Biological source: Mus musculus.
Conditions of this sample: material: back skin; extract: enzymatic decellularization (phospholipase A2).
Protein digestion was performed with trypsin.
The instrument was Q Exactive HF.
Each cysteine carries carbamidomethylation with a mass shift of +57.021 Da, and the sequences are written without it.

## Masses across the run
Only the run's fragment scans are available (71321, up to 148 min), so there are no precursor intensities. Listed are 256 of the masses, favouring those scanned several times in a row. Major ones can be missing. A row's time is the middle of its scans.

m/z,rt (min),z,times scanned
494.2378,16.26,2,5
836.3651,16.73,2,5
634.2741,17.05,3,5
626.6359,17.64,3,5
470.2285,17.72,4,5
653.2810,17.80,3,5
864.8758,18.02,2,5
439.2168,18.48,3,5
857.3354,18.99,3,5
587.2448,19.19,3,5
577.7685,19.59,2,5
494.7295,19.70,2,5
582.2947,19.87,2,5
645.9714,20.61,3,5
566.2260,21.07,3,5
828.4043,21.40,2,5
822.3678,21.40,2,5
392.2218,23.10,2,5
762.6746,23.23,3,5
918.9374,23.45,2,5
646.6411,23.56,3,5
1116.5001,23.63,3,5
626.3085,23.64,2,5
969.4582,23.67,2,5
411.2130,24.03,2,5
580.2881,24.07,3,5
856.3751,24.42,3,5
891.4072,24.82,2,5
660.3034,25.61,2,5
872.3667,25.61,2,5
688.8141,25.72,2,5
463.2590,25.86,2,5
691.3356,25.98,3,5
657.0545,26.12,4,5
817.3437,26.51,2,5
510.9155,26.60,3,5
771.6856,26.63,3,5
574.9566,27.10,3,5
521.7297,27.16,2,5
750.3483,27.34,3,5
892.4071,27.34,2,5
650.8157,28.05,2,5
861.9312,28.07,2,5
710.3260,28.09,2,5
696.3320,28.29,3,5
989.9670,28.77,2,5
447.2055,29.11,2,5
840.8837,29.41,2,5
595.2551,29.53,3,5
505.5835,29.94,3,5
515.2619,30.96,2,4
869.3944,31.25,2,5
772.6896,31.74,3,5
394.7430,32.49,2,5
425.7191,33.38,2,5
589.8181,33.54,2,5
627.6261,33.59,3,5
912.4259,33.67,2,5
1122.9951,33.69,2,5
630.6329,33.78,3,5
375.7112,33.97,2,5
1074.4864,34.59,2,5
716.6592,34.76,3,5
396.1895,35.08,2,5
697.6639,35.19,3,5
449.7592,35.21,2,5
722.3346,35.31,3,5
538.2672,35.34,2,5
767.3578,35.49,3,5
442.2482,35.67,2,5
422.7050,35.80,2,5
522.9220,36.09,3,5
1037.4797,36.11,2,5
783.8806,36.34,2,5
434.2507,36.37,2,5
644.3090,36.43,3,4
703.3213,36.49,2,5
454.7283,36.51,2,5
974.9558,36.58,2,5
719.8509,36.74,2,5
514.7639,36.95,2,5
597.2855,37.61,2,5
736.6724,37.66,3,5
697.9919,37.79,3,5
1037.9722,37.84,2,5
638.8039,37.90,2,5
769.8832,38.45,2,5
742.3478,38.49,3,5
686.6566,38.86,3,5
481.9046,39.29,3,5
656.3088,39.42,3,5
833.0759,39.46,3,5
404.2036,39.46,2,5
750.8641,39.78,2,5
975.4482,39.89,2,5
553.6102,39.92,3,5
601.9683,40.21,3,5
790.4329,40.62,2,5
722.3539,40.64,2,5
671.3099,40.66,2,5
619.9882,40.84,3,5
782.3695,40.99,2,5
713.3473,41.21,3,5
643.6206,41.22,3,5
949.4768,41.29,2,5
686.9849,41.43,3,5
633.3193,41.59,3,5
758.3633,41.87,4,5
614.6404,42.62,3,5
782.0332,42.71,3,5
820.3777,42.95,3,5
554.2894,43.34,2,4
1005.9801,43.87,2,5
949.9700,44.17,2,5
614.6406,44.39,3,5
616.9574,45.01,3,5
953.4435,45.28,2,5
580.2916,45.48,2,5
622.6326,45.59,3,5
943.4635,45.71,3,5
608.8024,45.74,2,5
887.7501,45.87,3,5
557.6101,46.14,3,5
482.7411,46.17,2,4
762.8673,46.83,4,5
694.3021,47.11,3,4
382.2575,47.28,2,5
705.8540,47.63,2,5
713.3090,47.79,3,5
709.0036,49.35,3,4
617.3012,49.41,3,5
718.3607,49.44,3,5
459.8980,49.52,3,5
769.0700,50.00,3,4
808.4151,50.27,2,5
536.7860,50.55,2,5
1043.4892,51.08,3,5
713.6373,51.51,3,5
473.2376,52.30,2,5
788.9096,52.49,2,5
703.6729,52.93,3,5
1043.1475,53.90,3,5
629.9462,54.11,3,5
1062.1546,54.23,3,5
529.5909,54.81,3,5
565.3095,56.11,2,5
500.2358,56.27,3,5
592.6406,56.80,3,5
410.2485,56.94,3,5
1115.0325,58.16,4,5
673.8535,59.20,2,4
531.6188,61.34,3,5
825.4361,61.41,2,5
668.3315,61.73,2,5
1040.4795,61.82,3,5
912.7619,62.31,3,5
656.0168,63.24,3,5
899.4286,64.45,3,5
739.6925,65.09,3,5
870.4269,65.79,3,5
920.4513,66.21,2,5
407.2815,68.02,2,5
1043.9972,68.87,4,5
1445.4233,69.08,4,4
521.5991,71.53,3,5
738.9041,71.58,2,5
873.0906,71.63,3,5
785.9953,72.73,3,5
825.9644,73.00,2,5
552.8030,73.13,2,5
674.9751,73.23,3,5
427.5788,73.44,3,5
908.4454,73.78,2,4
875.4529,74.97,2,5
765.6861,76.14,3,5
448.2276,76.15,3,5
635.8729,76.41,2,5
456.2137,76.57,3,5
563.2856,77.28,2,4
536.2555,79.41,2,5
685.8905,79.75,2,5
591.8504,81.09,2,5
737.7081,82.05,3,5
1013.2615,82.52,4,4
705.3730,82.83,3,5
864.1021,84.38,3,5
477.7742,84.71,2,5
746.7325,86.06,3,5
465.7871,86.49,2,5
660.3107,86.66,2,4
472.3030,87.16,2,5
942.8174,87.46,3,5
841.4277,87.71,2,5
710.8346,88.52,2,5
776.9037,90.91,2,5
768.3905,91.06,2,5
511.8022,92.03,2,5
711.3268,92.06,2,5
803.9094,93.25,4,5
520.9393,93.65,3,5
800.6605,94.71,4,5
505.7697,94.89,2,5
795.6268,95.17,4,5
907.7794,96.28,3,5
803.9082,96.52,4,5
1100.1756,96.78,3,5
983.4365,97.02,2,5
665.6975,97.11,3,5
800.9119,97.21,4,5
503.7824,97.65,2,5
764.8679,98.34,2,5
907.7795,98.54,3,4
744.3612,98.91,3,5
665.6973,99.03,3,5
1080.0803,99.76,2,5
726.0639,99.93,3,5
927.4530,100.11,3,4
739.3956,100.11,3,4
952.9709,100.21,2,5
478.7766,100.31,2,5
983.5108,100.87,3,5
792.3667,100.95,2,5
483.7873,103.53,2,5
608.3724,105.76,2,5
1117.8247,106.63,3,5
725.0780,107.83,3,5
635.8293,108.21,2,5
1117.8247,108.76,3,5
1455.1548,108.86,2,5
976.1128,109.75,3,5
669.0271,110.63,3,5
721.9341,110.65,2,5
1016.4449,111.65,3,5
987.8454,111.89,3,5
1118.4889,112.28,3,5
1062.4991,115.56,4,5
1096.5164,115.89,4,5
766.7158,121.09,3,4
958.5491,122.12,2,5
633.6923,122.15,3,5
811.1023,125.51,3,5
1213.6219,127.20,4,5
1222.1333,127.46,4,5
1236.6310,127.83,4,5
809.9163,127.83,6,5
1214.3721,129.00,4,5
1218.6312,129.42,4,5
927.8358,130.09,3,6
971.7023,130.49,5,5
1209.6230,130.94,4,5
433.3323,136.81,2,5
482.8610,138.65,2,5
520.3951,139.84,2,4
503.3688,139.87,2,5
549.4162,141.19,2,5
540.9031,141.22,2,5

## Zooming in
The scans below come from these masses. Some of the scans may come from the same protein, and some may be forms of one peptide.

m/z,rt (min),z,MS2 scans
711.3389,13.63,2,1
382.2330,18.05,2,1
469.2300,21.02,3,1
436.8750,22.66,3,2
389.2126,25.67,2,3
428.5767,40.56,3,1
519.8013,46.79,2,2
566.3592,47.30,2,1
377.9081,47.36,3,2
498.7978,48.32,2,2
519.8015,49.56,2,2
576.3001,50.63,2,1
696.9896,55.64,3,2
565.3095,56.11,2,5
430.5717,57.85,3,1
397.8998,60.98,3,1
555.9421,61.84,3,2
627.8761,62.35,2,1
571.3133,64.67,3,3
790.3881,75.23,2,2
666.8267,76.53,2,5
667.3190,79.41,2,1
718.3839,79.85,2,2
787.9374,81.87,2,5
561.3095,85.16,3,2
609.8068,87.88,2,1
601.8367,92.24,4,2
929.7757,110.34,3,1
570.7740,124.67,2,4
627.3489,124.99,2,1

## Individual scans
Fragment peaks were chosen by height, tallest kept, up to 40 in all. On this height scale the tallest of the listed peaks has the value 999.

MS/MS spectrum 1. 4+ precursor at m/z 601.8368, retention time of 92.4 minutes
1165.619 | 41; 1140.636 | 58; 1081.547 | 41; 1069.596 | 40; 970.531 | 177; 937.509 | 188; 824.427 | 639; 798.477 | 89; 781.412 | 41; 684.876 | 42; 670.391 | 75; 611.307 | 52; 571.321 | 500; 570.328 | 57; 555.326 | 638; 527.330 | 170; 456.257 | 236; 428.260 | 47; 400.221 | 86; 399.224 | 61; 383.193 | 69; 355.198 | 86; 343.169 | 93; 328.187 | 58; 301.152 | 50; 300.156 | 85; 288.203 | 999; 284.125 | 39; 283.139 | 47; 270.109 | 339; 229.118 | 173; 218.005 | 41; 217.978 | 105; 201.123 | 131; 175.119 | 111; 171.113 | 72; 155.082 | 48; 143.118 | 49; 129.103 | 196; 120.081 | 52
Marked peaks: 143.118 is internal VA-CO; 155.082 is internal PG; 171.113 is internal VA; 175.119 is y(1); 201.123 is internal DI-CO; 229.118 is internal DI; 270.109 is internal PGD; 284.125 is internal PAD; 288.203 is y(2); 300.156 is internal EVA; 301.152 is internal GDK; 328.187 is internal DIV; 343.169 is b(3); 355.198 is b(7) 2+; 383.193 is internal PGDI; 399.224 is internal VEVA; 400.221 is internal VGDK; 428.260 is a(4); 456.257 is b(4); 527.330 is a(5); 555.326 is b(5); 571.321 is y(5); 611.307 is internal PGDIVE; 670.391 is y(6); 684.876 is y(13) 2+; 798.477 is y(7); 824.427 is b(8); 937.509 is b(9); 970.531 is y(9); 1069.596 is y(10); 1140.636 is y(11); 1165.619 is b(11)
Proposed peptides:
1) ARDIVPGDIVEVAVGDKVPADIR	0.50
2) ARDIVPGDIVEVAVGDKVPADLR	0.50
These differ only by I and L, which have the same mass.
Source protein: Sarcoplasmic/endoplasmic reticulum calcium ATPase 1 (Atp2a1, Q8R429) (or a close relative)

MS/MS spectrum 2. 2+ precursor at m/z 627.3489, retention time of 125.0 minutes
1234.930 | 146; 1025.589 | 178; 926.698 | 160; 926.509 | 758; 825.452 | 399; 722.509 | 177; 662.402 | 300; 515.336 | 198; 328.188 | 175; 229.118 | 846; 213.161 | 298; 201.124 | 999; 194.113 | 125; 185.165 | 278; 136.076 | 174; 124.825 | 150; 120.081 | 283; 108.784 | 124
Marked peaks: 120.081 is imm(F); 136.076 is imm(Y); 185.165 is internal LV-CO; 201.124 is a(2); 213.161 is internal LV; 229.118 is b(2); 328.188 is b(3); 515.336 is y(4); 662.402 is y(5); 825.452 is y(6); 926.509 is y(7); 1025.589 is y(8)
Proposed peptides:
1) DLVTYFLNLR	0.99
Source protein: Acid sphingomyelinase-like phosphodiesterase 3b (Smpdl3b, P58242)

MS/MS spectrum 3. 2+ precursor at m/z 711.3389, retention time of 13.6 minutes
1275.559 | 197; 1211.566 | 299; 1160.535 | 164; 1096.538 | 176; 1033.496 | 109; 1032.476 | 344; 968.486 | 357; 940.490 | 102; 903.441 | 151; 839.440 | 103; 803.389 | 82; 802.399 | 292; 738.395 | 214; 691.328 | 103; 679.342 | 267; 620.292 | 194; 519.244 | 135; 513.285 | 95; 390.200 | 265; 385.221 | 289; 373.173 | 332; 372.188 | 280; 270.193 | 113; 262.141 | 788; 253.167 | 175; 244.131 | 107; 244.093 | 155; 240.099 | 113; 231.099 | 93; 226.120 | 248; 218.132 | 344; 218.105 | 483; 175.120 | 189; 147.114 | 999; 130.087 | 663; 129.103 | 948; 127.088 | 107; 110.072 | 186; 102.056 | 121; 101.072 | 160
Marked peaks: 101.072 is imm(Q); 102.056 is imm(E); 129.103 is y(1)-H2O; 130.087 is y(1)-NH3; 147.114 is y(1); 231.099 is internal TE; 244.093 is internal DQ; 244.131 is y(2)-H2O; 253.167 is b(2)-NH3; 262.141 is y(2); 270.193 is b(2); 372.188 is y(3)-H2O; 373.173 is y(3)-NH3; 385.221 is b(3); 390.200 is y(3); 513.285 is b(4); 519.244 is y(4); 620.292 is y(5); 679.342 is prec-CH4SO 2+; 691.328 is y(6); 738.395 is b(7)-CH4SO; 802.399 is b(7); 839.440 is b(8)-CH4SO; 903.441 is b(8); 968.486 is b(9)-CH4SO; 1032.476 is b(9); 1096.538 is b(10)-CH4SO; 1160.535 is b(10); 1211.566 is b(11)-CH4SO; 1275.559 is b(11)
Proposed peptides:
1) IRDQM[Oxidation]AATEQDK	0.99
Source protein: Sarcoplasmic/endoplasmic reticulum calcium ATPase 1 (Atp2a1, Q8R429)

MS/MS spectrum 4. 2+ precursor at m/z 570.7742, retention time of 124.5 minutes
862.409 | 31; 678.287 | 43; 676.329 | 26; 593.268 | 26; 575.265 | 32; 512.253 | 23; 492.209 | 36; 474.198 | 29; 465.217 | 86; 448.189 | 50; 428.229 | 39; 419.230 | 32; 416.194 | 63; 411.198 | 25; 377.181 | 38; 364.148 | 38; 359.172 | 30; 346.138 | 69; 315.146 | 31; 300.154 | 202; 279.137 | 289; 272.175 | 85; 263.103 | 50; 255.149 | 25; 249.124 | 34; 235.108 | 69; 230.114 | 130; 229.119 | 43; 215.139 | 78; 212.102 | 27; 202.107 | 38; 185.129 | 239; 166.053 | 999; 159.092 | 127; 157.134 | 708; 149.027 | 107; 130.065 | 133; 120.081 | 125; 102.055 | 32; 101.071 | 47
Marked peaks: 101.071 is imm(Q); 102.055 is y(1)-CH4SO; 120.081 is imm(F); 157.134 is a(2); 159.092 is imm(W); 166.053 is y(1); 185.129 is b(2); 212.102 is internal TQ-H2O; 215.139 is y(2)-CH4SO; 229.119 is internal LD; 230.114 is internal TQ; 235.108 is internal DF-CO; 249.124 is internal FT; 263.103 is internal DF; 279.137 is y(2); 300.154 is b(3); 315.146 is internal QW; 346.138 is internal DFT-H2O; 359.172 is internal FTQ-H2O; 364.148 is internal DFT; 377.181 is internal FTQ; 416.194 is internal TQW; 428.229 is internal QWL; 465.217 is y(3); 492.209 is internal DFTQ; 575.265 is y(4)-H2O; 676.329 is b(6); 862.409 is b(7)
Proposed peptides:
1) ALDFTQWLM[Oxidation]	0.99
Source protein: Sarcoplasmic/endoplasmic reticulum calcium ATPase 1 (Atp2a1, Q8R429)

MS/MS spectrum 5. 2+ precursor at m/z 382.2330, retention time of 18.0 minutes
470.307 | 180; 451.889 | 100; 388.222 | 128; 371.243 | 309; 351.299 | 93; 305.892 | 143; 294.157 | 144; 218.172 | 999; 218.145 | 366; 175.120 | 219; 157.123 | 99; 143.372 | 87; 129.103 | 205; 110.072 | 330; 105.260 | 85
Marked peaks: 110.072 is imm(H); 129.103 is a(2); 175.120 is y(1); 294.157 is b(3); 371.243 is y(3); 470.307 is y(4)
Proposed peptides:
1) VGHVPVR	0.95
Source protein: Retroviral-like aspartic protease 1 (Asprv1, Q09PK2)

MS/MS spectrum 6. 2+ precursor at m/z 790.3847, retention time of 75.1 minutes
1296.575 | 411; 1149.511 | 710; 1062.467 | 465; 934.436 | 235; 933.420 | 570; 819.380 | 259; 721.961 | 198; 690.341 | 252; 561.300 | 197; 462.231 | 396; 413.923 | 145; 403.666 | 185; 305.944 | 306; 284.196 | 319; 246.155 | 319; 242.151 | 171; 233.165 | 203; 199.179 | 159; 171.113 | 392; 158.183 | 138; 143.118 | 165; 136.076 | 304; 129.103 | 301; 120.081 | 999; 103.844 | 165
Marked peaks: 120.081 is imm(F); 143.118 is a(2); 171.113 is b(2); 246.155 is y(2); 284.196 is b(3); 462.231 is y(4); 561.300 is y(5); 690.341 is y(6); 819.380 is y(7); 933.420 is y(8); 1062.467 is y(9); 1149.511 is y(10); 1296.575 is y(11)
Proposed peptides:
1) IGIFSENEEVTDRA	0.99
Source protein: Sarcoplasmic/endoplasmic reticulum calcium ATPase 1 (Atp2a1, Q8R429)

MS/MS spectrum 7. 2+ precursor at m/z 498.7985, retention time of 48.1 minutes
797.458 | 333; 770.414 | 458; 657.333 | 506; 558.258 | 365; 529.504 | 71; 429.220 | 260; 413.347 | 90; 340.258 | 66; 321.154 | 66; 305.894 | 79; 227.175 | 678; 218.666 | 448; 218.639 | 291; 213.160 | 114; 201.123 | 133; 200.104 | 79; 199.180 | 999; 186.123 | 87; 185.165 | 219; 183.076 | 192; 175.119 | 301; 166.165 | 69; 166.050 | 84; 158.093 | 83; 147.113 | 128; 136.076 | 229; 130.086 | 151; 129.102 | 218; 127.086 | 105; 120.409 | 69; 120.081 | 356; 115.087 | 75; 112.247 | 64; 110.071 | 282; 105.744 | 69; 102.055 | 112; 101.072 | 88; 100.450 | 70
Marked peaks: 120.081 is imm(F); 136.076 is imm(Y); 158.093 is y(1)-NH3; 175.119 is y(1); 199.180 is a(2); 227.175 is b(2); 321.154 is y(2)-NH3; 340.258 is b(3); 657.333 is y(5); 770.414 is y(6)
Proposed peptides:
1) LILAFTYR	0.80
2) none of these	0.20
Source protein: Sodium/myo-inositol cotransporter (Slc5a3, Q9JKZ2), if the peptide is right

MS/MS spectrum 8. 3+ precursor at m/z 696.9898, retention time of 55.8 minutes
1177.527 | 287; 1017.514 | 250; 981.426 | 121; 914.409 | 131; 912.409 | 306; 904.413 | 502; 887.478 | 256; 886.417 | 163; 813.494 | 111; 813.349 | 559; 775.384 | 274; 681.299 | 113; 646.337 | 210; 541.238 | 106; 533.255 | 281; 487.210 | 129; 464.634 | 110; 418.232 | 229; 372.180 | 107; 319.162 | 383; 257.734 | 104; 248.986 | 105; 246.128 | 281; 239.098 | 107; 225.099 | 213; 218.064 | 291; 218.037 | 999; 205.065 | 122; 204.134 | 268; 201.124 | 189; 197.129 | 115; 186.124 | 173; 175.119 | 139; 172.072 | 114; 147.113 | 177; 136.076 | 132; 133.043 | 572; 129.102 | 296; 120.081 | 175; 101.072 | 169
Marked peaks: 129.102 is y(1)-H2O; 133.043 is imm(C(cam)); 147.113 is y(1); 172.072 is internal GN; 186.124 is y(2)-H2O; 204.134 is y(2); 225.099 is b(2); 319.162 is y(3); 372.180 is internal IEE; 418.232 is y(4); 533.255 is y(5); 541.238 is b(6); 646.337 is y(6); 681.299 is b(8)-H2O; 775.384 is y(7); 813.349 is b(9); 886.417 is y(8)-H2O; 904.413 is y(8); 912.409 is b(10); 1017.514 is y(9); 1177.527 is y(10)
Proposed peptides:
1) SHSASATGNVCIEEIDVDGK	0.99
Source protein: Lamin-B1 (Lmnb1, P14733)

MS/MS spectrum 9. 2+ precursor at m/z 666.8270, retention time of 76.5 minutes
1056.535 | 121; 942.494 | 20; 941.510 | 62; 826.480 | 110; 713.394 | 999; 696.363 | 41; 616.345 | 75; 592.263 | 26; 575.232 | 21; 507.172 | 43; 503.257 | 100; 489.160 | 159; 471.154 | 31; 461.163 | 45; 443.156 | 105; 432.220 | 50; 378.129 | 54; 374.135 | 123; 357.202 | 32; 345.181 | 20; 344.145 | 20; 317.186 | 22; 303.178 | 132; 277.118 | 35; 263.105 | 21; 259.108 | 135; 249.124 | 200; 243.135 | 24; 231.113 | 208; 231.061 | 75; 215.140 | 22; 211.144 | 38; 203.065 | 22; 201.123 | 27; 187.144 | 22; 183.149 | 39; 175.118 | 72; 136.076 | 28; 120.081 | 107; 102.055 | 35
Marked peaks: 102.055 is a(1); 120.081 is imm(F); 175.118 is y(1); 183.149 is internal LP-CO; 203.065 is internal DD-CO; 211.144 is internal LP; 231.061 is internal DD; 249.124 is a(2); 259.108 is b(2)-H2O; 263.105 is internal FD; 277.118 is b(2); 303.178 is y(2); 344.145 is internal DDL; 357.202 is y(6) 2+; 374.135 is b(3)-H2O; 378.129 is internal FDD; 432.220 is y(3); 489.160 is b(4)-H2O; 503.257 is y(4); 507.172 is b(4); 616.345 is y(5); 696.363 is y(6)-NH3; 713.394 is y(6); 826.480 is y(7); 941.510 is y(8); 1056.535 is y(9)
Proposed peptides:
1) EFDDLPLAEQR	0.99
Source protein: Sarcoplasmic/endoplasmic reticulum calcium ATPase 1 (Atp2a1, Q8R429)

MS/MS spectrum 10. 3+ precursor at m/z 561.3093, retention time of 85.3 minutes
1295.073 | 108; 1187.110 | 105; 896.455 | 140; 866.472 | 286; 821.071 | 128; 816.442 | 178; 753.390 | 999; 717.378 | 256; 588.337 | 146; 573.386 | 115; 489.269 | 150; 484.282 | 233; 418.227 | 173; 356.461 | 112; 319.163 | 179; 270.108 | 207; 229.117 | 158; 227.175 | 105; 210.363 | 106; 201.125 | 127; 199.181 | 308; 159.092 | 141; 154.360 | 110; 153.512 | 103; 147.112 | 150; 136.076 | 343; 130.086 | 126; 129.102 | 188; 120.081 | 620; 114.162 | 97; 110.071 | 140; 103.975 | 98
Marked peaks: 129.102 is y(1)-H2O; 130.086 is y(1)-NH3; 147.112 is y(1); 201.125 is internal DI-CO; 229.117 is internal DI; 270.108 is internal PGD; 319.163 is y(3); 418.227 is y(4); 484.282 is b(4); 489.269 is y(5); 588.337 is y(6); 717.378 is y(7); 753.390 is b(7); 816.442 is y(8); 866.472 is b(8)
Proposed peptides:
1) RDIVPGDIVEVAVGDK	0.99
Source protein: Sarcoplasmic/endoplasmic reticulum calcium ATPase 1 (Atp2a1, Q8R429) (or a close relative)

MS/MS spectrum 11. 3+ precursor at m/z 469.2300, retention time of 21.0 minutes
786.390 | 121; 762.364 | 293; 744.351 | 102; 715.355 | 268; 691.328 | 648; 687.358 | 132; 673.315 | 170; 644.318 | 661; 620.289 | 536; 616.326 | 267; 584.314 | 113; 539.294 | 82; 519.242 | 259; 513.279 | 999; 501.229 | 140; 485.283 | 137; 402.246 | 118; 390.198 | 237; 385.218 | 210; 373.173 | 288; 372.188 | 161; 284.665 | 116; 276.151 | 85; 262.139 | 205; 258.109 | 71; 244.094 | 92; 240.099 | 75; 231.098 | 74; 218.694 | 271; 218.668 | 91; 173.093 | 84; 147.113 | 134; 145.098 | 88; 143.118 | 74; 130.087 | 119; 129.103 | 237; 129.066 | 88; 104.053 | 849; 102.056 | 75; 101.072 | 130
Against scan 3, this peptide measures about 16.00 Da lighter. The peaks in common include that scan's b(3), b(4), y(1), y(2), y(3), y(4), y(5) and y(6). Shifted by that mass: that scan's b(7) to 786.390.
Marked peaks: 101.072 is imm(Q); 102.056 is imm(E); 104.053 is imm(M); 129.103 is y(1)-H2O; 130.087 is y(1)-NH3; 145.098 is internal AT-CO; 147.113 is y(1); 173.093 is internal AT; 231.098 is internal TE; 240.099 is internal EQ-H2O; 244.094 is internal DQ; 258.109 is internal EQ; 262.139 is y(2); 372.188 is y(3)-H2O; 373.173 is y(3)-NH3; 385.218 is b(3); 390.198 is y(3); 485.283 is a(4); 501.229 is y(4)-H2O; 513.279 is b(4); 519.242 is y(4); 616.326 is a(5); 620.289 is y(5); 644.318 is b(5); 673.315 is y(6)-H2O; 687.358 is a(6); 691.328 is y(6); 715.355 is b(6); 744.351 is y(7)-H2O; 762.364 is y(7); 786.390 is b(7)
Proposed peptides:
1) IRDQMAATEQDK	0.99
Source protein: Sarcoplasmic/endoplasmic reticulum calcium ATPase 1 (Atp2a1, Q8R429)

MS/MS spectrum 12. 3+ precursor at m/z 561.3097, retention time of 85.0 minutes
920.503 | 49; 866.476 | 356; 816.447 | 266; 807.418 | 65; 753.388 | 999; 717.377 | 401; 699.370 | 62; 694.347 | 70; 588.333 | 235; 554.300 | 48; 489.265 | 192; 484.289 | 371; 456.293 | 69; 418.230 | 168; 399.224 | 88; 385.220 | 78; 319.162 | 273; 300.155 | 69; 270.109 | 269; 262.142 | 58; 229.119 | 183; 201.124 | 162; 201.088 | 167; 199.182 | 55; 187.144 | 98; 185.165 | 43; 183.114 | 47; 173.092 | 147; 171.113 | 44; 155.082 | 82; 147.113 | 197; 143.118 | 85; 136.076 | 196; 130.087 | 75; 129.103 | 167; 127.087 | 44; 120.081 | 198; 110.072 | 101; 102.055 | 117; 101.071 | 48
The same precursor as scan 10 and at about the same time. Recurring here: scan 10's b(8), y(1), y(3), y(4), y(5), y(6), y(7) and y(8).
Marked peaks: 102.055 is imm(E); 127.087 is internal PG-CO; 129.103 is y(1)-H2O; 130.087 is y(1)-NH3; 143.118 is internal VA-CO; 147.113 is y(1); 155.082 is internal PG; 171.113 is internal VA; 201.124 is internal DI-CO; 229.119 is internal DI; 262.142 is y(2); 270.109 is internal PGD; 300.155 is internal EVA; 319.162 is y(3); 385.220 is b(3); 399.224 is internal VEVA; 418.230 is y(4); 456.293 is a(4); 484.289 is b(4); 489.265 is y(5); 588.333 is y(6); 699.370 is y(7)-H2O; 717.377 is y(7); 753.388 is b(7); 816.447 is y(8); 866.476 is b(8)
Proposed peptides:
1) RDIVPGDIVEVAVGDK	0.99
Source protein: Sarcoplasmic/endoplasmic reticulum calcium ATPase 1 (Atp2a1, Q8R429) (or a close relative)

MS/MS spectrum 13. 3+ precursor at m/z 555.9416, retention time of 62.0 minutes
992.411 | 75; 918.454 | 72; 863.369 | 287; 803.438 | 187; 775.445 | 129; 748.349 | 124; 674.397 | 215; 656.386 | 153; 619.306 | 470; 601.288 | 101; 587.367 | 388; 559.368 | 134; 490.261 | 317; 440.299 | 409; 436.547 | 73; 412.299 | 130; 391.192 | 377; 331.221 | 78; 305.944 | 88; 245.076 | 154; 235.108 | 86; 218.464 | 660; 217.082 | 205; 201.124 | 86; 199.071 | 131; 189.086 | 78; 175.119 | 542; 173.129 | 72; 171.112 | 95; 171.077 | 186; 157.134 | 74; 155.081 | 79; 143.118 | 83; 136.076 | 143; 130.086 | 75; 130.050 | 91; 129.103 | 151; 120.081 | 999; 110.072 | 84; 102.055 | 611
Marked peaks: 102.055 is imm(E); 120.081 is imm(F); 143.118 is internal IG-CO; 171.112 is internal IG; 173.129 is internal VT-CO; 175.119 is y(1); 189.086 is internal SE-CO; 199.071 is internal SE-H2O; 201.124 is internal VT; 217.082 is internal SE; 235.108 is internal FS; 245.076 is internal EN[Deamidated]; 391.192 is y(3); 412.299 is a(4); 440.299 is b(4); 490.261 is y(4); 559.368 is a(5); 587.367 is b(5); 601.288 is y(5)-H2O; 619.306 is y(5); 656.386 is b(6)-H2O; 674.397 is b(6); 748.349 is y(6); 775.445 is a(7); 803.438 is b(7); 863.369 is y(7); 918.454 is b(8); 992.411 is y(8)
Proposed peptides:
1) RIGIFSEN[Deamidated]EEVTDR	0.99
Source protein: Sarcoplasmic/endoplasmic reticulum calcium ATPase 1 (Atp2a1, Q8R429)

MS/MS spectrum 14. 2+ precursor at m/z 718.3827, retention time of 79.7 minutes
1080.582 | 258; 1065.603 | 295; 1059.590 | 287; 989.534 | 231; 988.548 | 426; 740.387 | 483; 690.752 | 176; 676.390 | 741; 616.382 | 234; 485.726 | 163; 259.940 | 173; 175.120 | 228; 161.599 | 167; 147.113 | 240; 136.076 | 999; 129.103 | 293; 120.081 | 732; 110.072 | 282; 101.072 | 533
Marked peaks: -
Proposed peptides: no confident match

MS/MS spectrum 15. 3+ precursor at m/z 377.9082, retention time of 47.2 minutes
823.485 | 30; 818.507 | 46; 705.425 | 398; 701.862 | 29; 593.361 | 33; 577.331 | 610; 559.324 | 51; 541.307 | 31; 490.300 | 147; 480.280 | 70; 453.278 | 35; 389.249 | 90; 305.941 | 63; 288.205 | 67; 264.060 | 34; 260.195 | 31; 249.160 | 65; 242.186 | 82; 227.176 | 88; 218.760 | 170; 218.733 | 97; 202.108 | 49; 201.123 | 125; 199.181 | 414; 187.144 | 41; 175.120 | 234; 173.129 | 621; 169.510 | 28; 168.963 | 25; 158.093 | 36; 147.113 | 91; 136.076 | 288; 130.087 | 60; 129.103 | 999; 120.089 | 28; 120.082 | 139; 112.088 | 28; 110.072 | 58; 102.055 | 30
Marked peaks: 112.088 is imm(R-NH3); 158.093 is y(1)-NH3; 175.120 is y(1); 199.181 is a(2); 227.176 is b(2); 288.205 is y(2); 389.249 is y(3); 453.278 is y(8) 2+; 490.300 is y(4); 559.324 is y(5)-H2O; 577.331 is y(5); 705.425 is y(6); 818.507 is y(7)
Proposed peptides:
1) ILSIKSTTLR	0.99
Source protein: Sarcoplasmic/endoplasmic reticulum calcium ATPase 1 (Atp2a1, Q8R429)

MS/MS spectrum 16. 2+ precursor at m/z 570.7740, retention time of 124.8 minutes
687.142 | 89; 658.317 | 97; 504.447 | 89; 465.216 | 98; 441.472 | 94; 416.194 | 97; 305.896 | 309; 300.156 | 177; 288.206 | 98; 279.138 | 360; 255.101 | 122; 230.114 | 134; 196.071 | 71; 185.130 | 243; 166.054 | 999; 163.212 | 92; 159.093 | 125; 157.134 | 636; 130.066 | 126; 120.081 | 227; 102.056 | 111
Same precursor as scan 4 and at about the same time. Recurring here: scan 4's b(2), b(3), y(1), y(2) and y(3).
Marked peaks: 102.056 is y(1)-CH4SO; 120.081 is imm(F); 157.134 is a(2); 159.093 is imm(W); 166.054 is y(1); 185.130 is b(2); 230.114 is internal TQ; 279.138 is y(2); 300.156 is b(3); 416.194 is internal TQW; 465.216 is y(3); 658.317 is b(6)-H2O
Proposed peptides:
1) ALDFTQWLM[Oxidation]	0.99
Source protein: Sarcoplasmic/endoplasmic reticulum calcium ATPase 1 (Atp2a1, Q8R429)

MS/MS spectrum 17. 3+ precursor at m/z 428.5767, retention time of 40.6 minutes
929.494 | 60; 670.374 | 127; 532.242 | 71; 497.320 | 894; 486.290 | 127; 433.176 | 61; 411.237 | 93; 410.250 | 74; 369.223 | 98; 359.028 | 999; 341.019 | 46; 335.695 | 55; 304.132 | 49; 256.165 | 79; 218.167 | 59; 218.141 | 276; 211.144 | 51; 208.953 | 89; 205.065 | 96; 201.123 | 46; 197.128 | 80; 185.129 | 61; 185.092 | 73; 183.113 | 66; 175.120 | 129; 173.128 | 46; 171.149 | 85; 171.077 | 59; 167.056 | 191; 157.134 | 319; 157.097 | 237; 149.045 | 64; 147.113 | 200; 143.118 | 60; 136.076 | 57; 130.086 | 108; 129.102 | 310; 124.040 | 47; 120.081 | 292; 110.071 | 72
Marked peaks: 129.102 is a(2); 130.086 is y(1)-NH3; 147.113 is y(1); 157.097 is b(2); 256.165 is b(3); 304.132 is internal VGM[Oxidation]; 433.176 is internal GM[Oxidation]LD; 497.320 is y(4); 929.494 is y(8)
Proposed peptides:
1) VGVVGM[Oxidation]LDPPRK	0.80
2) none of these	0.20
Source protein: Sarcoplasmic/endoplasmic reticulum calcium ATPase 1 (Atp2a1, Q8R429), if the peptide is right

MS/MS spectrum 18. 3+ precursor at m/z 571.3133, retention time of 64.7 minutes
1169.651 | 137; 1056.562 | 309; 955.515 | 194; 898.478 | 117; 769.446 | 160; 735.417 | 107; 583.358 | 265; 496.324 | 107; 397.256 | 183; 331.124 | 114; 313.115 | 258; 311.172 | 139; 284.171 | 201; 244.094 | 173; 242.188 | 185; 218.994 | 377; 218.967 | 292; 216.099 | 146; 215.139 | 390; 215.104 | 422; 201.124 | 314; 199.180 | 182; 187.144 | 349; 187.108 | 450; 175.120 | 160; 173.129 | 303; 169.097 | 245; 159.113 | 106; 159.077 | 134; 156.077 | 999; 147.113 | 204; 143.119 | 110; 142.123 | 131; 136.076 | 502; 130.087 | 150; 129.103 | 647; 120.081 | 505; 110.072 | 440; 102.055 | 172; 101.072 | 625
Marked peaks: 101.072 is imm(Q); 102.055 is imm(E); 110.072 is imm(H); 156.077 is y(1); 187.108 is a(2); 215.104 is b(2); 284.171 is y(2); 313.115 is internal DQS-H2O; 331.124 is internal DQS; 397.256 is y(3); 496.324 is y(4); 583.358 is y(5); 769.446 is y(7); 955.515 is y(9); 1056.562 is y(10); 1169.651 is y(11)
Proposed peptides:
1) VDQSILTGESVSVIKH	0.99
Source protein: Sarcoplasmic/endoplasmic reticulum calcium ATPase 1 (Atp2a1, Q8R429) (or a close relative)

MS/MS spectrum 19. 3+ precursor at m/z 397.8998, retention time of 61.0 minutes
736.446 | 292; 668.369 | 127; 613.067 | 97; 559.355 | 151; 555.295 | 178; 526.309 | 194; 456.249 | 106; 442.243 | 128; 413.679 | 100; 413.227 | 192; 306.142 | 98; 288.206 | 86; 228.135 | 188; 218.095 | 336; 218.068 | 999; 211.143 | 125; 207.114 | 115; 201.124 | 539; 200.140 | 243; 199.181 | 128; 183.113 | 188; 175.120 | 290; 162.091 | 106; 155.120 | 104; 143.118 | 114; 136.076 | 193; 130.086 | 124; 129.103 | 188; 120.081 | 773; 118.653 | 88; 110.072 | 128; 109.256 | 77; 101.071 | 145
Marked peaks: 110.072 is imm(H); 175.120 is y(1); 200.140 is a(2); 207.114 is y(3) 2+; 228.135 is b(2); 413.227 is y(3); 456.249 is b(4); 526.309 is y(4); 736.446 is y(6)
Proposed peptides:
1) INIDPLITHR	0.99
Source protein: Alcohol dehydrogenase 6B (class V) (Adh6b, A0A1D5RMB0)

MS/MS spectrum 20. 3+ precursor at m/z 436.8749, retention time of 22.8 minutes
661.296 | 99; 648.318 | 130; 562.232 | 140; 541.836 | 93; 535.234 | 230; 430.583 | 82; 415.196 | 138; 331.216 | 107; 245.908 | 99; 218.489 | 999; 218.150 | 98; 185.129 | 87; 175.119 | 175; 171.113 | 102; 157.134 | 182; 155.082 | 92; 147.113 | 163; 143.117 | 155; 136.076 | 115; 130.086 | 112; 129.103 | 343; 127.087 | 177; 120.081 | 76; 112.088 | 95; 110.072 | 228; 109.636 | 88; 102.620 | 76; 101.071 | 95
Marked peaks: 112.088 is imm(R-NH3); 129.103 is y(1)-H2O; 130.086 is y(1)-NH3; 147.113 is y(1); 218.150 is y(2); 415.196 is b(3); 535.234 is y(5); 562.232 is b(4); 648.318 is y(6); 661.296 is b(5)
Proposed peptides:
1) REEM[Oxidation]VLDDSAK	0.99
Source protein: Sarcoplasmic/endoplasmic reticulum calcium ATPase 1 (Atp2a1, Q8R429)

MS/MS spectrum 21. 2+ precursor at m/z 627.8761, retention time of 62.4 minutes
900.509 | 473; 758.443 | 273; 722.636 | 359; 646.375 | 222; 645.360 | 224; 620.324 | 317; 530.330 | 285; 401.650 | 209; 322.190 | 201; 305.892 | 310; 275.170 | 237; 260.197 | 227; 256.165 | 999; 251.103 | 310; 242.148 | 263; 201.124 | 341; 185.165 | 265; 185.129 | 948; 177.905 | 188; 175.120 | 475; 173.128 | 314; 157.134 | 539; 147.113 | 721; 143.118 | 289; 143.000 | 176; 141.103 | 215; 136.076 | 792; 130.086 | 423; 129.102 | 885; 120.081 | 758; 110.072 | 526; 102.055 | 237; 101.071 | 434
Marked peaks: 101.071 is imm(Q); 129.102 is y(1)-H2O; 130.086 is y(1)-NH3; 147.113 is y(1); 157.134 is a(2); 185.129 is b(2); 242.148 is internal AAV; 256.165 is b(3); 275.170 is y(2); 530.330 is y(5); 645.360 is y(6); 758.443 is y(7); 900.509 is y(9)
Proposed peptides:
1) LAAVAAIN[Deamidated]AAIQK	0.99
Source protein: Ras GTPase-activating-like protein IQGAP1 (Iqgap1, Q9JKF1)

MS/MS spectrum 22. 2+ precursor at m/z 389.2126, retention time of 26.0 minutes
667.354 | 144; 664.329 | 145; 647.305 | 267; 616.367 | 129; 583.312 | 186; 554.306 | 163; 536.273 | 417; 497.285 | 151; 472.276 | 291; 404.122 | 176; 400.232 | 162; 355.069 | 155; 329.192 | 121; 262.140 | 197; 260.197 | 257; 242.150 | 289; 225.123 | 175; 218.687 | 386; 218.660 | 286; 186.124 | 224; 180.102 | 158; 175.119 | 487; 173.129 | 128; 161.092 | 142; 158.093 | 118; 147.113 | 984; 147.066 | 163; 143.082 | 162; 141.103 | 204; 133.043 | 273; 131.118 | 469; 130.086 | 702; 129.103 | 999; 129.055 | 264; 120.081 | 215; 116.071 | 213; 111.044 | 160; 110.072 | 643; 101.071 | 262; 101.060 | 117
Marked peaks: 101.071 is a(2); 129.103 is y(1)-H2O; 130.086 is y(1)-NH3; 147.113 is y(1); 242.150 is b(3); 472.276 is y(4)-CH4SO; 536.273 is y(4)
Proposed peptides:
1) AGLLM[Oxidation]EK	0.80
2) none of these	0.20
Source protein: Mucin-2 (Muc5b, E9Q5I3), if the peptide is right

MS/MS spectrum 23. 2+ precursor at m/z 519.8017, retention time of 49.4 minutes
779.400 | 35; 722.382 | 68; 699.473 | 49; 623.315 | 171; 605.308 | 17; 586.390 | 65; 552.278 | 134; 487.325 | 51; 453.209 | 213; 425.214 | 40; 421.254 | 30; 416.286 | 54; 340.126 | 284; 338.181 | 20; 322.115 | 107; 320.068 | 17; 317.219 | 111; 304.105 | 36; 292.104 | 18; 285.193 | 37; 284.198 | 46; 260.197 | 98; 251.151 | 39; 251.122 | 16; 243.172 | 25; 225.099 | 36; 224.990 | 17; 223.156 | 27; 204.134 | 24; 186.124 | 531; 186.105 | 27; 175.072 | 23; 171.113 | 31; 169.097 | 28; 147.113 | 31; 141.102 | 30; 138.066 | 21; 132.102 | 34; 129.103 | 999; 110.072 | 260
Marked peaks: 110.072 is imm(H); 129.103 is y(1)-H2O; 147.113 is y(1); 243.172 is y(2)-NH3; 260.197 is y(2); 317.219 is y(3); 722.382 is b(5); 779.400 is b(6)
Proposed peptides:
1) KWHRNGIK	0.90
Source protein: Large ribosomal subunit protein eL29 (Rpl29, P47915)

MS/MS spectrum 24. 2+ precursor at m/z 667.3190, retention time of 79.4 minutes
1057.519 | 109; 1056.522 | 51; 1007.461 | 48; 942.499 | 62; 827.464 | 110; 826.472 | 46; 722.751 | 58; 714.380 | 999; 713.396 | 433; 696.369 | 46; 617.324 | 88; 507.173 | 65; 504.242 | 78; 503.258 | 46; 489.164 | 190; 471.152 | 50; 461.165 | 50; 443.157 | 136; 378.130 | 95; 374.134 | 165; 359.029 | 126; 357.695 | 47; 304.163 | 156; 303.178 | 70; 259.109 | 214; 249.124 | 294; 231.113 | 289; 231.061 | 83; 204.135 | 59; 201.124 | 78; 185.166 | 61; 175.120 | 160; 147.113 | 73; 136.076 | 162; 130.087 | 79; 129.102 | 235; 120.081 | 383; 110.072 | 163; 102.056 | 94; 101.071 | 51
Relative to scan 9, this peptide measures about 0.98 Da heavier. Recurring here: that scan's b(4) and y(1). Shifted by that mass, divided by the ion's charge: that scan's y(2) to 304.163, y(4) to 504.242, y(5) to 617.324, y(6) to 714.380, y(6) 2+ to 357.695.
Marked peaks: 102.056 is a(1); 120.081 is imm(F); 175.120 is y(1); 231.061 is internal DD; 249.124 is a(2); 259.109 is b(2)-H2O; 304.163 is y(2); 357.695 is y(6) 2+; 374.134 is b(3)-H2O; 378.130 is internal FDD; 489.164 is b(4)-H2O; 504.242 is y(4); 507.173 is b(4); 617.324 is y(5); 696.369 is y(6)-H2O; 714.380 is y(6); 827.464 is y(7); 942.499 is y(8); 1057.519 is y(9)
Proposed peptides:
1) EFDDLPLAEQ[Deamidated]R	0.95
Source protein: Sarcoplasmic/endoplasmic reticulum calcium ATPase 1 (Atp2a1, Q8R429)

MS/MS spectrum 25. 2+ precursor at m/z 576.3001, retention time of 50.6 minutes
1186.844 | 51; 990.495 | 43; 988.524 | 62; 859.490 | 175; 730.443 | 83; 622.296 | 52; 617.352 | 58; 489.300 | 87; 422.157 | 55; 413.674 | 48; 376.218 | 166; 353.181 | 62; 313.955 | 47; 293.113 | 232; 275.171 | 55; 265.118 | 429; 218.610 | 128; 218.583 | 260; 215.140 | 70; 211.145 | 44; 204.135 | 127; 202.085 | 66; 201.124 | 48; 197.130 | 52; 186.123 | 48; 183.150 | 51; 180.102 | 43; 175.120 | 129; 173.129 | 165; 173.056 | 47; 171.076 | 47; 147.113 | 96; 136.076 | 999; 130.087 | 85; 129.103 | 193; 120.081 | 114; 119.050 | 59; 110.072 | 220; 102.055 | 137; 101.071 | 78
Marked peaks: 101.071 is imm(Q); 102.055 is imm(E); 129.103 is y(1)-H2O; 130.087 is y(1)-NH3; 136.076 is imm(Y); 147.113 is y(1); 186.123 is y(2)-H2O; 197.130 is internal IT-H2O; 204.135 is y(2); 215.140 is internal IT; 265.118 is a(2); 275.171 is y(3); 293.113 is b(2); 376.218 is y(4); 422.157 is b(3); 489.300 is y(5); 617.352 is y(6); 730.443 is y(7); 859.490 is y(8); 988.524 is y(9)
Proposed peptides:
1) YEELQITAGK	0.98
Source protein: Keratin, type II cytoskeletal 1 (Krt1, P04104) (or a close relative)

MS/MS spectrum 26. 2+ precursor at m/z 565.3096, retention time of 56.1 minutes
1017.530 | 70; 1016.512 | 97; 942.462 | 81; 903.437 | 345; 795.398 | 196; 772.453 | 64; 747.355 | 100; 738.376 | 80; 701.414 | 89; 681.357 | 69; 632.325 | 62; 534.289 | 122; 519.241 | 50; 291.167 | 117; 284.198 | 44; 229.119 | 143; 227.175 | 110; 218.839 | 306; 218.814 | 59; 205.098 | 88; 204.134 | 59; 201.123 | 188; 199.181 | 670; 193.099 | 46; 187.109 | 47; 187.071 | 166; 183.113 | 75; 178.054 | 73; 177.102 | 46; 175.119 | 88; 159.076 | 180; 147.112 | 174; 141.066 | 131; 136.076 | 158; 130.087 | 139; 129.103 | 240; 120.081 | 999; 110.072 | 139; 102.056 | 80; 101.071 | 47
Marked peaks: 102.056 is imm(E); 129.103 is y(1)-H2O; 130.087 is y(1)-NH3; 147.112 is y(1); 199.181 is a(2); 227.175 is b(2); 284.198 is b(3); 519.241 is y(4); 632.325 is y(5); 747.355 is y(6); 903.437 is y(8); 1016.512 is y(9)
Proposed peptides:
1) IIGVDINEEK	0.99
Source protein: Alcohol dehydrogenase 6B (class V) (Adh6b, A0A1D5RMB0)

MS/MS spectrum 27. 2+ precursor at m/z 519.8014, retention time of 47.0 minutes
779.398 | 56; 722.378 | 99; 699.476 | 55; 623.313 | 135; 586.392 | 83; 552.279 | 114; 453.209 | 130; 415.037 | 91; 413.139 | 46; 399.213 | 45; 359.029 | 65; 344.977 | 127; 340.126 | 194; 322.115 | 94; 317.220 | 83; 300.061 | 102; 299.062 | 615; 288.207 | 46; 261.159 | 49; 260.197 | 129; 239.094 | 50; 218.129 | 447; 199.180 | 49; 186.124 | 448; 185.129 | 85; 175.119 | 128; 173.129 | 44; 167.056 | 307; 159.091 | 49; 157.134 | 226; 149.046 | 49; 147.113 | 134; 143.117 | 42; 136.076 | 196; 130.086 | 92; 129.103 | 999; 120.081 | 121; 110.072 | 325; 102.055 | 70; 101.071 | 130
The same precursor as scan 23, but 2 min earlier. Recurring here: that scan's b(5), b(6), y(1), y(2) and y(3).
Marked peaks: 110.072 is imm(H); 129.103 is y(1)-H2O; 130.086 is y(1)-NH3; 147.113 is y(1); 159.091 is imm(W); 260.197 is y(2); 317.220 is y(3); 722.378 is b(5); 779.398 is b(6)
Proposed peptides:
1) KWHRNGIK	0.65
2) none of these	0.35
Source protein: Large ribosomal subunit protein eL29 (Rpl29, P47915), if the peptide is right

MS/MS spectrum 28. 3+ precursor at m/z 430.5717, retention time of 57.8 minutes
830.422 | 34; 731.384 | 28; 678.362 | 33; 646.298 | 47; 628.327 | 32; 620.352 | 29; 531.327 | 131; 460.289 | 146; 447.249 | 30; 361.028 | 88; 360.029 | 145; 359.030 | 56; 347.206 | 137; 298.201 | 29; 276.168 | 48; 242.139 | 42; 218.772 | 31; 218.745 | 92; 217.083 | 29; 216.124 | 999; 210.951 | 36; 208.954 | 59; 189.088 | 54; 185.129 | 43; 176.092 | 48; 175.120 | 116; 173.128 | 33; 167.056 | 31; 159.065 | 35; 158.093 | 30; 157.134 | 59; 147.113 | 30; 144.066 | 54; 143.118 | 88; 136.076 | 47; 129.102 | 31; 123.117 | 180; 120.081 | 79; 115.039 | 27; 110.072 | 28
Marked peaks: 158.093 is y(1)-NH3; 175.120 is y(1); 189.088 is a(2); 217.083 is b(2); 276.168 is y(2); 347.206 is y(3); 460.289 is y(4); 531.327 is y(5); 646.298 is b(5); 830.422 is b(7)
Proposed peptides:
1) DTLRCLALATR	0.99
Source protein: Sarcoplasmic/endoplasmic reticulum calcium ATPase 1 (Atp2a1, Q8R429) (or a close relative)

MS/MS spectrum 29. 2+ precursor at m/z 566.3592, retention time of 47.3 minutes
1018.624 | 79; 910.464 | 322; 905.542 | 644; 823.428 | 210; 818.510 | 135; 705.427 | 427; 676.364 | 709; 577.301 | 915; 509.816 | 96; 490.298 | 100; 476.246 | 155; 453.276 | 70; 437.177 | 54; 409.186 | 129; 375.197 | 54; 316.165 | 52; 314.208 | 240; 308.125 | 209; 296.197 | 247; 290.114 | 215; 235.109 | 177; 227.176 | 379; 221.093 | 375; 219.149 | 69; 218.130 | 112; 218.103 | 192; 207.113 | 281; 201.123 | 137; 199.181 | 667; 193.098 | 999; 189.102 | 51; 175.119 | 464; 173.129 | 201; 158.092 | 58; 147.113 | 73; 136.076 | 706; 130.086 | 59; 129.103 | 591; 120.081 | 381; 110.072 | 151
Same neutral mass as scan 15, at another charge and at about the same time. Shared peaks include scan 15's b(2), y(1), y(4), y(6), y(7) and y(8) 2+.
Marked peaks: 158.092 is y(1)-NH3; 175.119 is y(1); 199.181 is a(2); 227.176 is b(2); 296.197 is b(3)-H2O; 314.208 is b(3); 453.276 is y(8) 2+; 490.298 is y(4); 509.816 is y(9) 2+; 705.427 is y(6); 818.510 is y(7); 905.542 is y(8); 1018.624 is y(9)
Proposed peptides:
1) ILSIKSTTLR	0.99
Source protein: Sarcoplasmic/endoplasmic reticulum calcium ATPase 1 (Atp2a1, Q8R429)
Probably co-isolated: GYSFVTTAER (2+, m/z 565.78): 221.093 is b(2); 308.125 is b(3); 375.197 is y(3); 476.246 is y(4); 676.364 is y(6); 823.428 is y(7); 910.464 is y(8)

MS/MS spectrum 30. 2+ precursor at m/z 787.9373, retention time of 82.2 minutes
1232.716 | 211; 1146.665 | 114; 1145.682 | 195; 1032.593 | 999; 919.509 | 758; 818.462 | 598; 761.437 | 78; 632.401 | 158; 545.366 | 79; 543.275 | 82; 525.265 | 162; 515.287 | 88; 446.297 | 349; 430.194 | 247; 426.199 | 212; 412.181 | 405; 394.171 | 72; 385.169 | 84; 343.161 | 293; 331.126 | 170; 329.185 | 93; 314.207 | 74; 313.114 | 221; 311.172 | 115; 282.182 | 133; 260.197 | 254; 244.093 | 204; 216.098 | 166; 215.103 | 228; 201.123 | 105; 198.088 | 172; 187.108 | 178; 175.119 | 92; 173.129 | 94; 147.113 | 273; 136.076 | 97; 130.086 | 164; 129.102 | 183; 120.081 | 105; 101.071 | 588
Relative to scan 18, this peptide measures about 137.06 Da lighter. Shared peaks include scan 18's b(2). Moved by the same mass: scan 18's y(2) to 147.113 (y(1) here), y(3) to 260.197 (y(2) here), y(5) to 446.297 (y(4) here), y(7) to 632.401 (y(6) here), y(9) to 818.462 (y(8) here).
Marked peaks: 101.071 is imm(Q); 129.102 is y(1)-H2O; 130.086 is y(1)-NH3; 147.113 is y(1); 173.129 is internal SI-CO; 187.108 is a(2); 198.088 is internal QS-H2O; 201.123 is internal SI; 215.103 is b(2); 216.098 is internal QS; 244.093 is internal DQ; 260.197 is y(2); 311.172 is internal QSI-H2O; 313.114 is internal DQS-H2O; 314.207 is internal SIL; 329.185 is internal QSI; 331.126 is internal DQS; 343.161 is b(3); 412.181 is b(4)-H2O; 430.194 is b(4); 446.297 is y(4); 525.265 is b(5)-H2O; 543.275 is b(5); 545.366 is y(5); 632.401 is y(6); 761.437 is y(7); 818.462 is y(8); 919.509 is y(9); 1032.593 is y(10); 1145.682 is y(11); 1232.716 is y(12)
Proposed peptides:
1) VDQSILTGESVSVIK	0.99
Source protein: Sarcoplasmic/endoplasmic reticulum calcium ATPase 1 (Atp2a1, Q8R429) (or a close relative)

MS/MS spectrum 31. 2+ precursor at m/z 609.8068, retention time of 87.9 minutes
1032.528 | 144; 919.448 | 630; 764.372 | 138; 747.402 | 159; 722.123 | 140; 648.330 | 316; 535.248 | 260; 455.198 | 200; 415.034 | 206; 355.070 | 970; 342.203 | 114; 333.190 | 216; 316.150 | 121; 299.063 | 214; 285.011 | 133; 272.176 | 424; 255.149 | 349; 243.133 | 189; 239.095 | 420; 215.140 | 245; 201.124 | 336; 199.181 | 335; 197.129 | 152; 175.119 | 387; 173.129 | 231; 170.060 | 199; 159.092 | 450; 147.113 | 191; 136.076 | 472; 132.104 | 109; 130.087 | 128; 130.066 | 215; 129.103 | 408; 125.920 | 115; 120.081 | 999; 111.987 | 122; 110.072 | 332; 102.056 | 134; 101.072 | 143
Marked peaks: 159.092 is imm(W); 175.119 is y(1); 272.176 is a(2); 316.150 is internal LSN[Deamidated]; 333.190 is y(3); 535.248 is y(5); 648.330 is y(6); 747.402 is y(7); 919.448 is y(9); 1032.528 is y(10)
Proposed peptides:
1) WLGDVLSN[Deamidated]ASR	0.90
Source protein: Acid sphingomyelinase-like phosphodiesterase 3b (Smpdl3b, P58242)

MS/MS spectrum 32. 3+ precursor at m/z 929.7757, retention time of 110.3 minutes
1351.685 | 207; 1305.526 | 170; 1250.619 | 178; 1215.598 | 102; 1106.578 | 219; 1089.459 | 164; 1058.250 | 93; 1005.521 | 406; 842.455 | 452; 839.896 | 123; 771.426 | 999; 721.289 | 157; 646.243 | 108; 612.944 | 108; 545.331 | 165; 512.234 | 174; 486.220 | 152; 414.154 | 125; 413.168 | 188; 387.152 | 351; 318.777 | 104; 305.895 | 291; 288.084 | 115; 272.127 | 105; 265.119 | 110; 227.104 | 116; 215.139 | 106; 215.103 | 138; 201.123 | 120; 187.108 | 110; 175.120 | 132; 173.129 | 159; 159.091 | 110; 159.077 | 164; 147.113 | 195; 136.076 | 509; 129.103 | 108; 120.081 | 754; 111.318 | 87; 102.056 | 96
Marked peaks: 102.056 is imm(E); 120.081 is imm(F); 129.103 is y(1)-H2O; 136.076 is imm(Y); 147.113 is y(1); 159.077 is internal TG; 173.129 is internal SL-CO; 187.108 is a(2); 201.123 is internal SL; 215.103 is b(2); 215.139 is internal IT; 227.104 is internal PE; 265.119 is internal TY; 272.127 is b(3); 288.084 is internal DGD; 387.152 is b(4); 413.168 is internal PEGE; 486.220 is b(5); 512.234 is internal PEGEV; 545.331 is y(5); 646.243 is b(6); 771.426 is y(7); 842.455 is y(8); 1005.521 is y(9); 1089.459 is b(10); 1106.578 is y(10); 1250.619 is y(12); 1305.526 is b(12)-H2O; 1351.685 is y(13)
Proposed peptides:
1) VDGDVCSLNEFSITGSTYAPEGEVLK	0.99
Source protein: Sarcoplasmic/endoplasmic reticulum calcium ATPase 1 (Atp2a1, Q8R429)

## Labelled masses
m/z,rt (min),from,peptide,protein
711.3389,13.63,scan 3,IRDQM[Oxidation]AATEQDK,Atp2a1
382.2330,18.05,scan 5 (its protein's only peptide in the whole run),VGHVPVR,Asprv1 (rests on one peptide)
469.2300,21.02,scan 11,IRDQMAATEQDK,Atp2a1
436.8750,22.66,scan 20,REEM[Oxidation]VLDDSAK,Atp2a1
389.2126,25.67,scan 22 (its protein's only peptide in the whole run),AGLLM[Oxidation]EK (uncertain),"Muc5b, if the peptide is right (rests on one peptide)"
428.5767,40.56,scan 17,VGVVGM[Oxidation]LDPPRK (uncertain),"Atp2a1, if the peptide is right"
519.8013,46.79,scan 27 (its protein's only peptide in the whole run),KWHRNGIK (uncertain),"Rpl29, if the peptide is right (rests on one peptide)"
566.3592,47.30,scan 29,ILSIKSTTLR,Atp2a1
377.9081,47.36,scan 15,ILSIKSTTLR,Atp2a1
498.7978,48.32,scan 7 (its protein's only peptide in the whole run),LILAFTYR (uncertain),"Slc5a3, if the peptide is right (rests on one peptide)"
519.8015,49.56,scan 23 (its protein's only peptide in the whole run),KWHRNGIK,Rpl29 (rests on one peptide)
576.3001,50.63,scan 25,YEELQITAGK,Krt1 (or a close relative)
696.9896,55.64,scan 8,SHSASATGNVCIEEIDVDGK,Lmnb1
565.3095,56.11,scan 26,IIGVDINEEK,Adh6b
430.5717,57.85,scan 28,DTLRCLALATR,Atp2a1 (or a close relative)
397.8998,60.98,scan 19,INIDPLITHR,Adh6b
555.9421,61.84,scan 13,RIGIFSEN[Deamidated]EEVTDR,Atp2a1
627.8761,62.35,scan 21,LAAVAAIN[Deamidated]AAIQK,Iqgap1
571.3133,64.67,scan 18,VDQSILTGESVSVIKH,Atp2a1 (or a close relative)
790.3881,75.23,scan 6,IGIFSENEEVTDRA,Atp2a1
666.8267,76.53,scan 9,EFDDLPLAEQR,Atp2a1
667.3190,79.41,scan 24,EFDDLPLAEQ[Deamidated]R,Atp2a1
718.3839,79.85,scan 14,no label,-
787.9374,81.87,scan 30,VDQSILTGESVSVIK,Atp2a1 (or a close relative)
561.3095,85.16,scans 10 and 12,RDIVPGDIVEVAVGDK,Atp2a1 (or a close relative)
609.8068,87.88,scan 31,WLGDVLSN[Deamidated]ASR,Smpdl3b
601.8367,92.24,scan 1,ARDIVPGDIVEVAVGDKVPADIR (I or L uncertain),Atp2a1 (or a close relative)
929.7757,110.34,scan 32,VDGDVCSLNEFSITGSTYAPEGEVLK,Atp2a1
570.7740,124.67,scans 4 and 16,ALDFTQWLM[Oxidation],Atp2a1
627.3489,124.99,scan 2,DLVTYFLNLR,Smpdl3b

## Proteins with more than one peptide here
- Scans 1, 3, 4, 6, 9, 10, 11, 12, 13, 15, 16, 18, 20, 24, 28, 29, 30 and 32: 13 peptides of Sarcoplasmic/endoplasmic reticulum calcium ATPase 1 (Atp2a1, Q8R429). These scans cover residues 142-190, 235-246, 372-397, 557-567, 573-583, 638-652, 657-667 and 961-969 of its 994 residues. 5 of the peptides could also come from a close relative. Scan 17 may belong here too.
- Scans 2 and 31: 2 peptides of Acid sphingomyelinase-like phosphodiesterase 3b (Smpdl3b, P58242). These scans cover residues 216-226 and 336-345 of its 456 residues.
- Scans 19 and 26: 2 peptides of Alcohol dehydrogenase 6B (class V) (Adh6b, A0A1D5RMB0). These scans cover residues 227-236 and 348-357 of its 384 residues.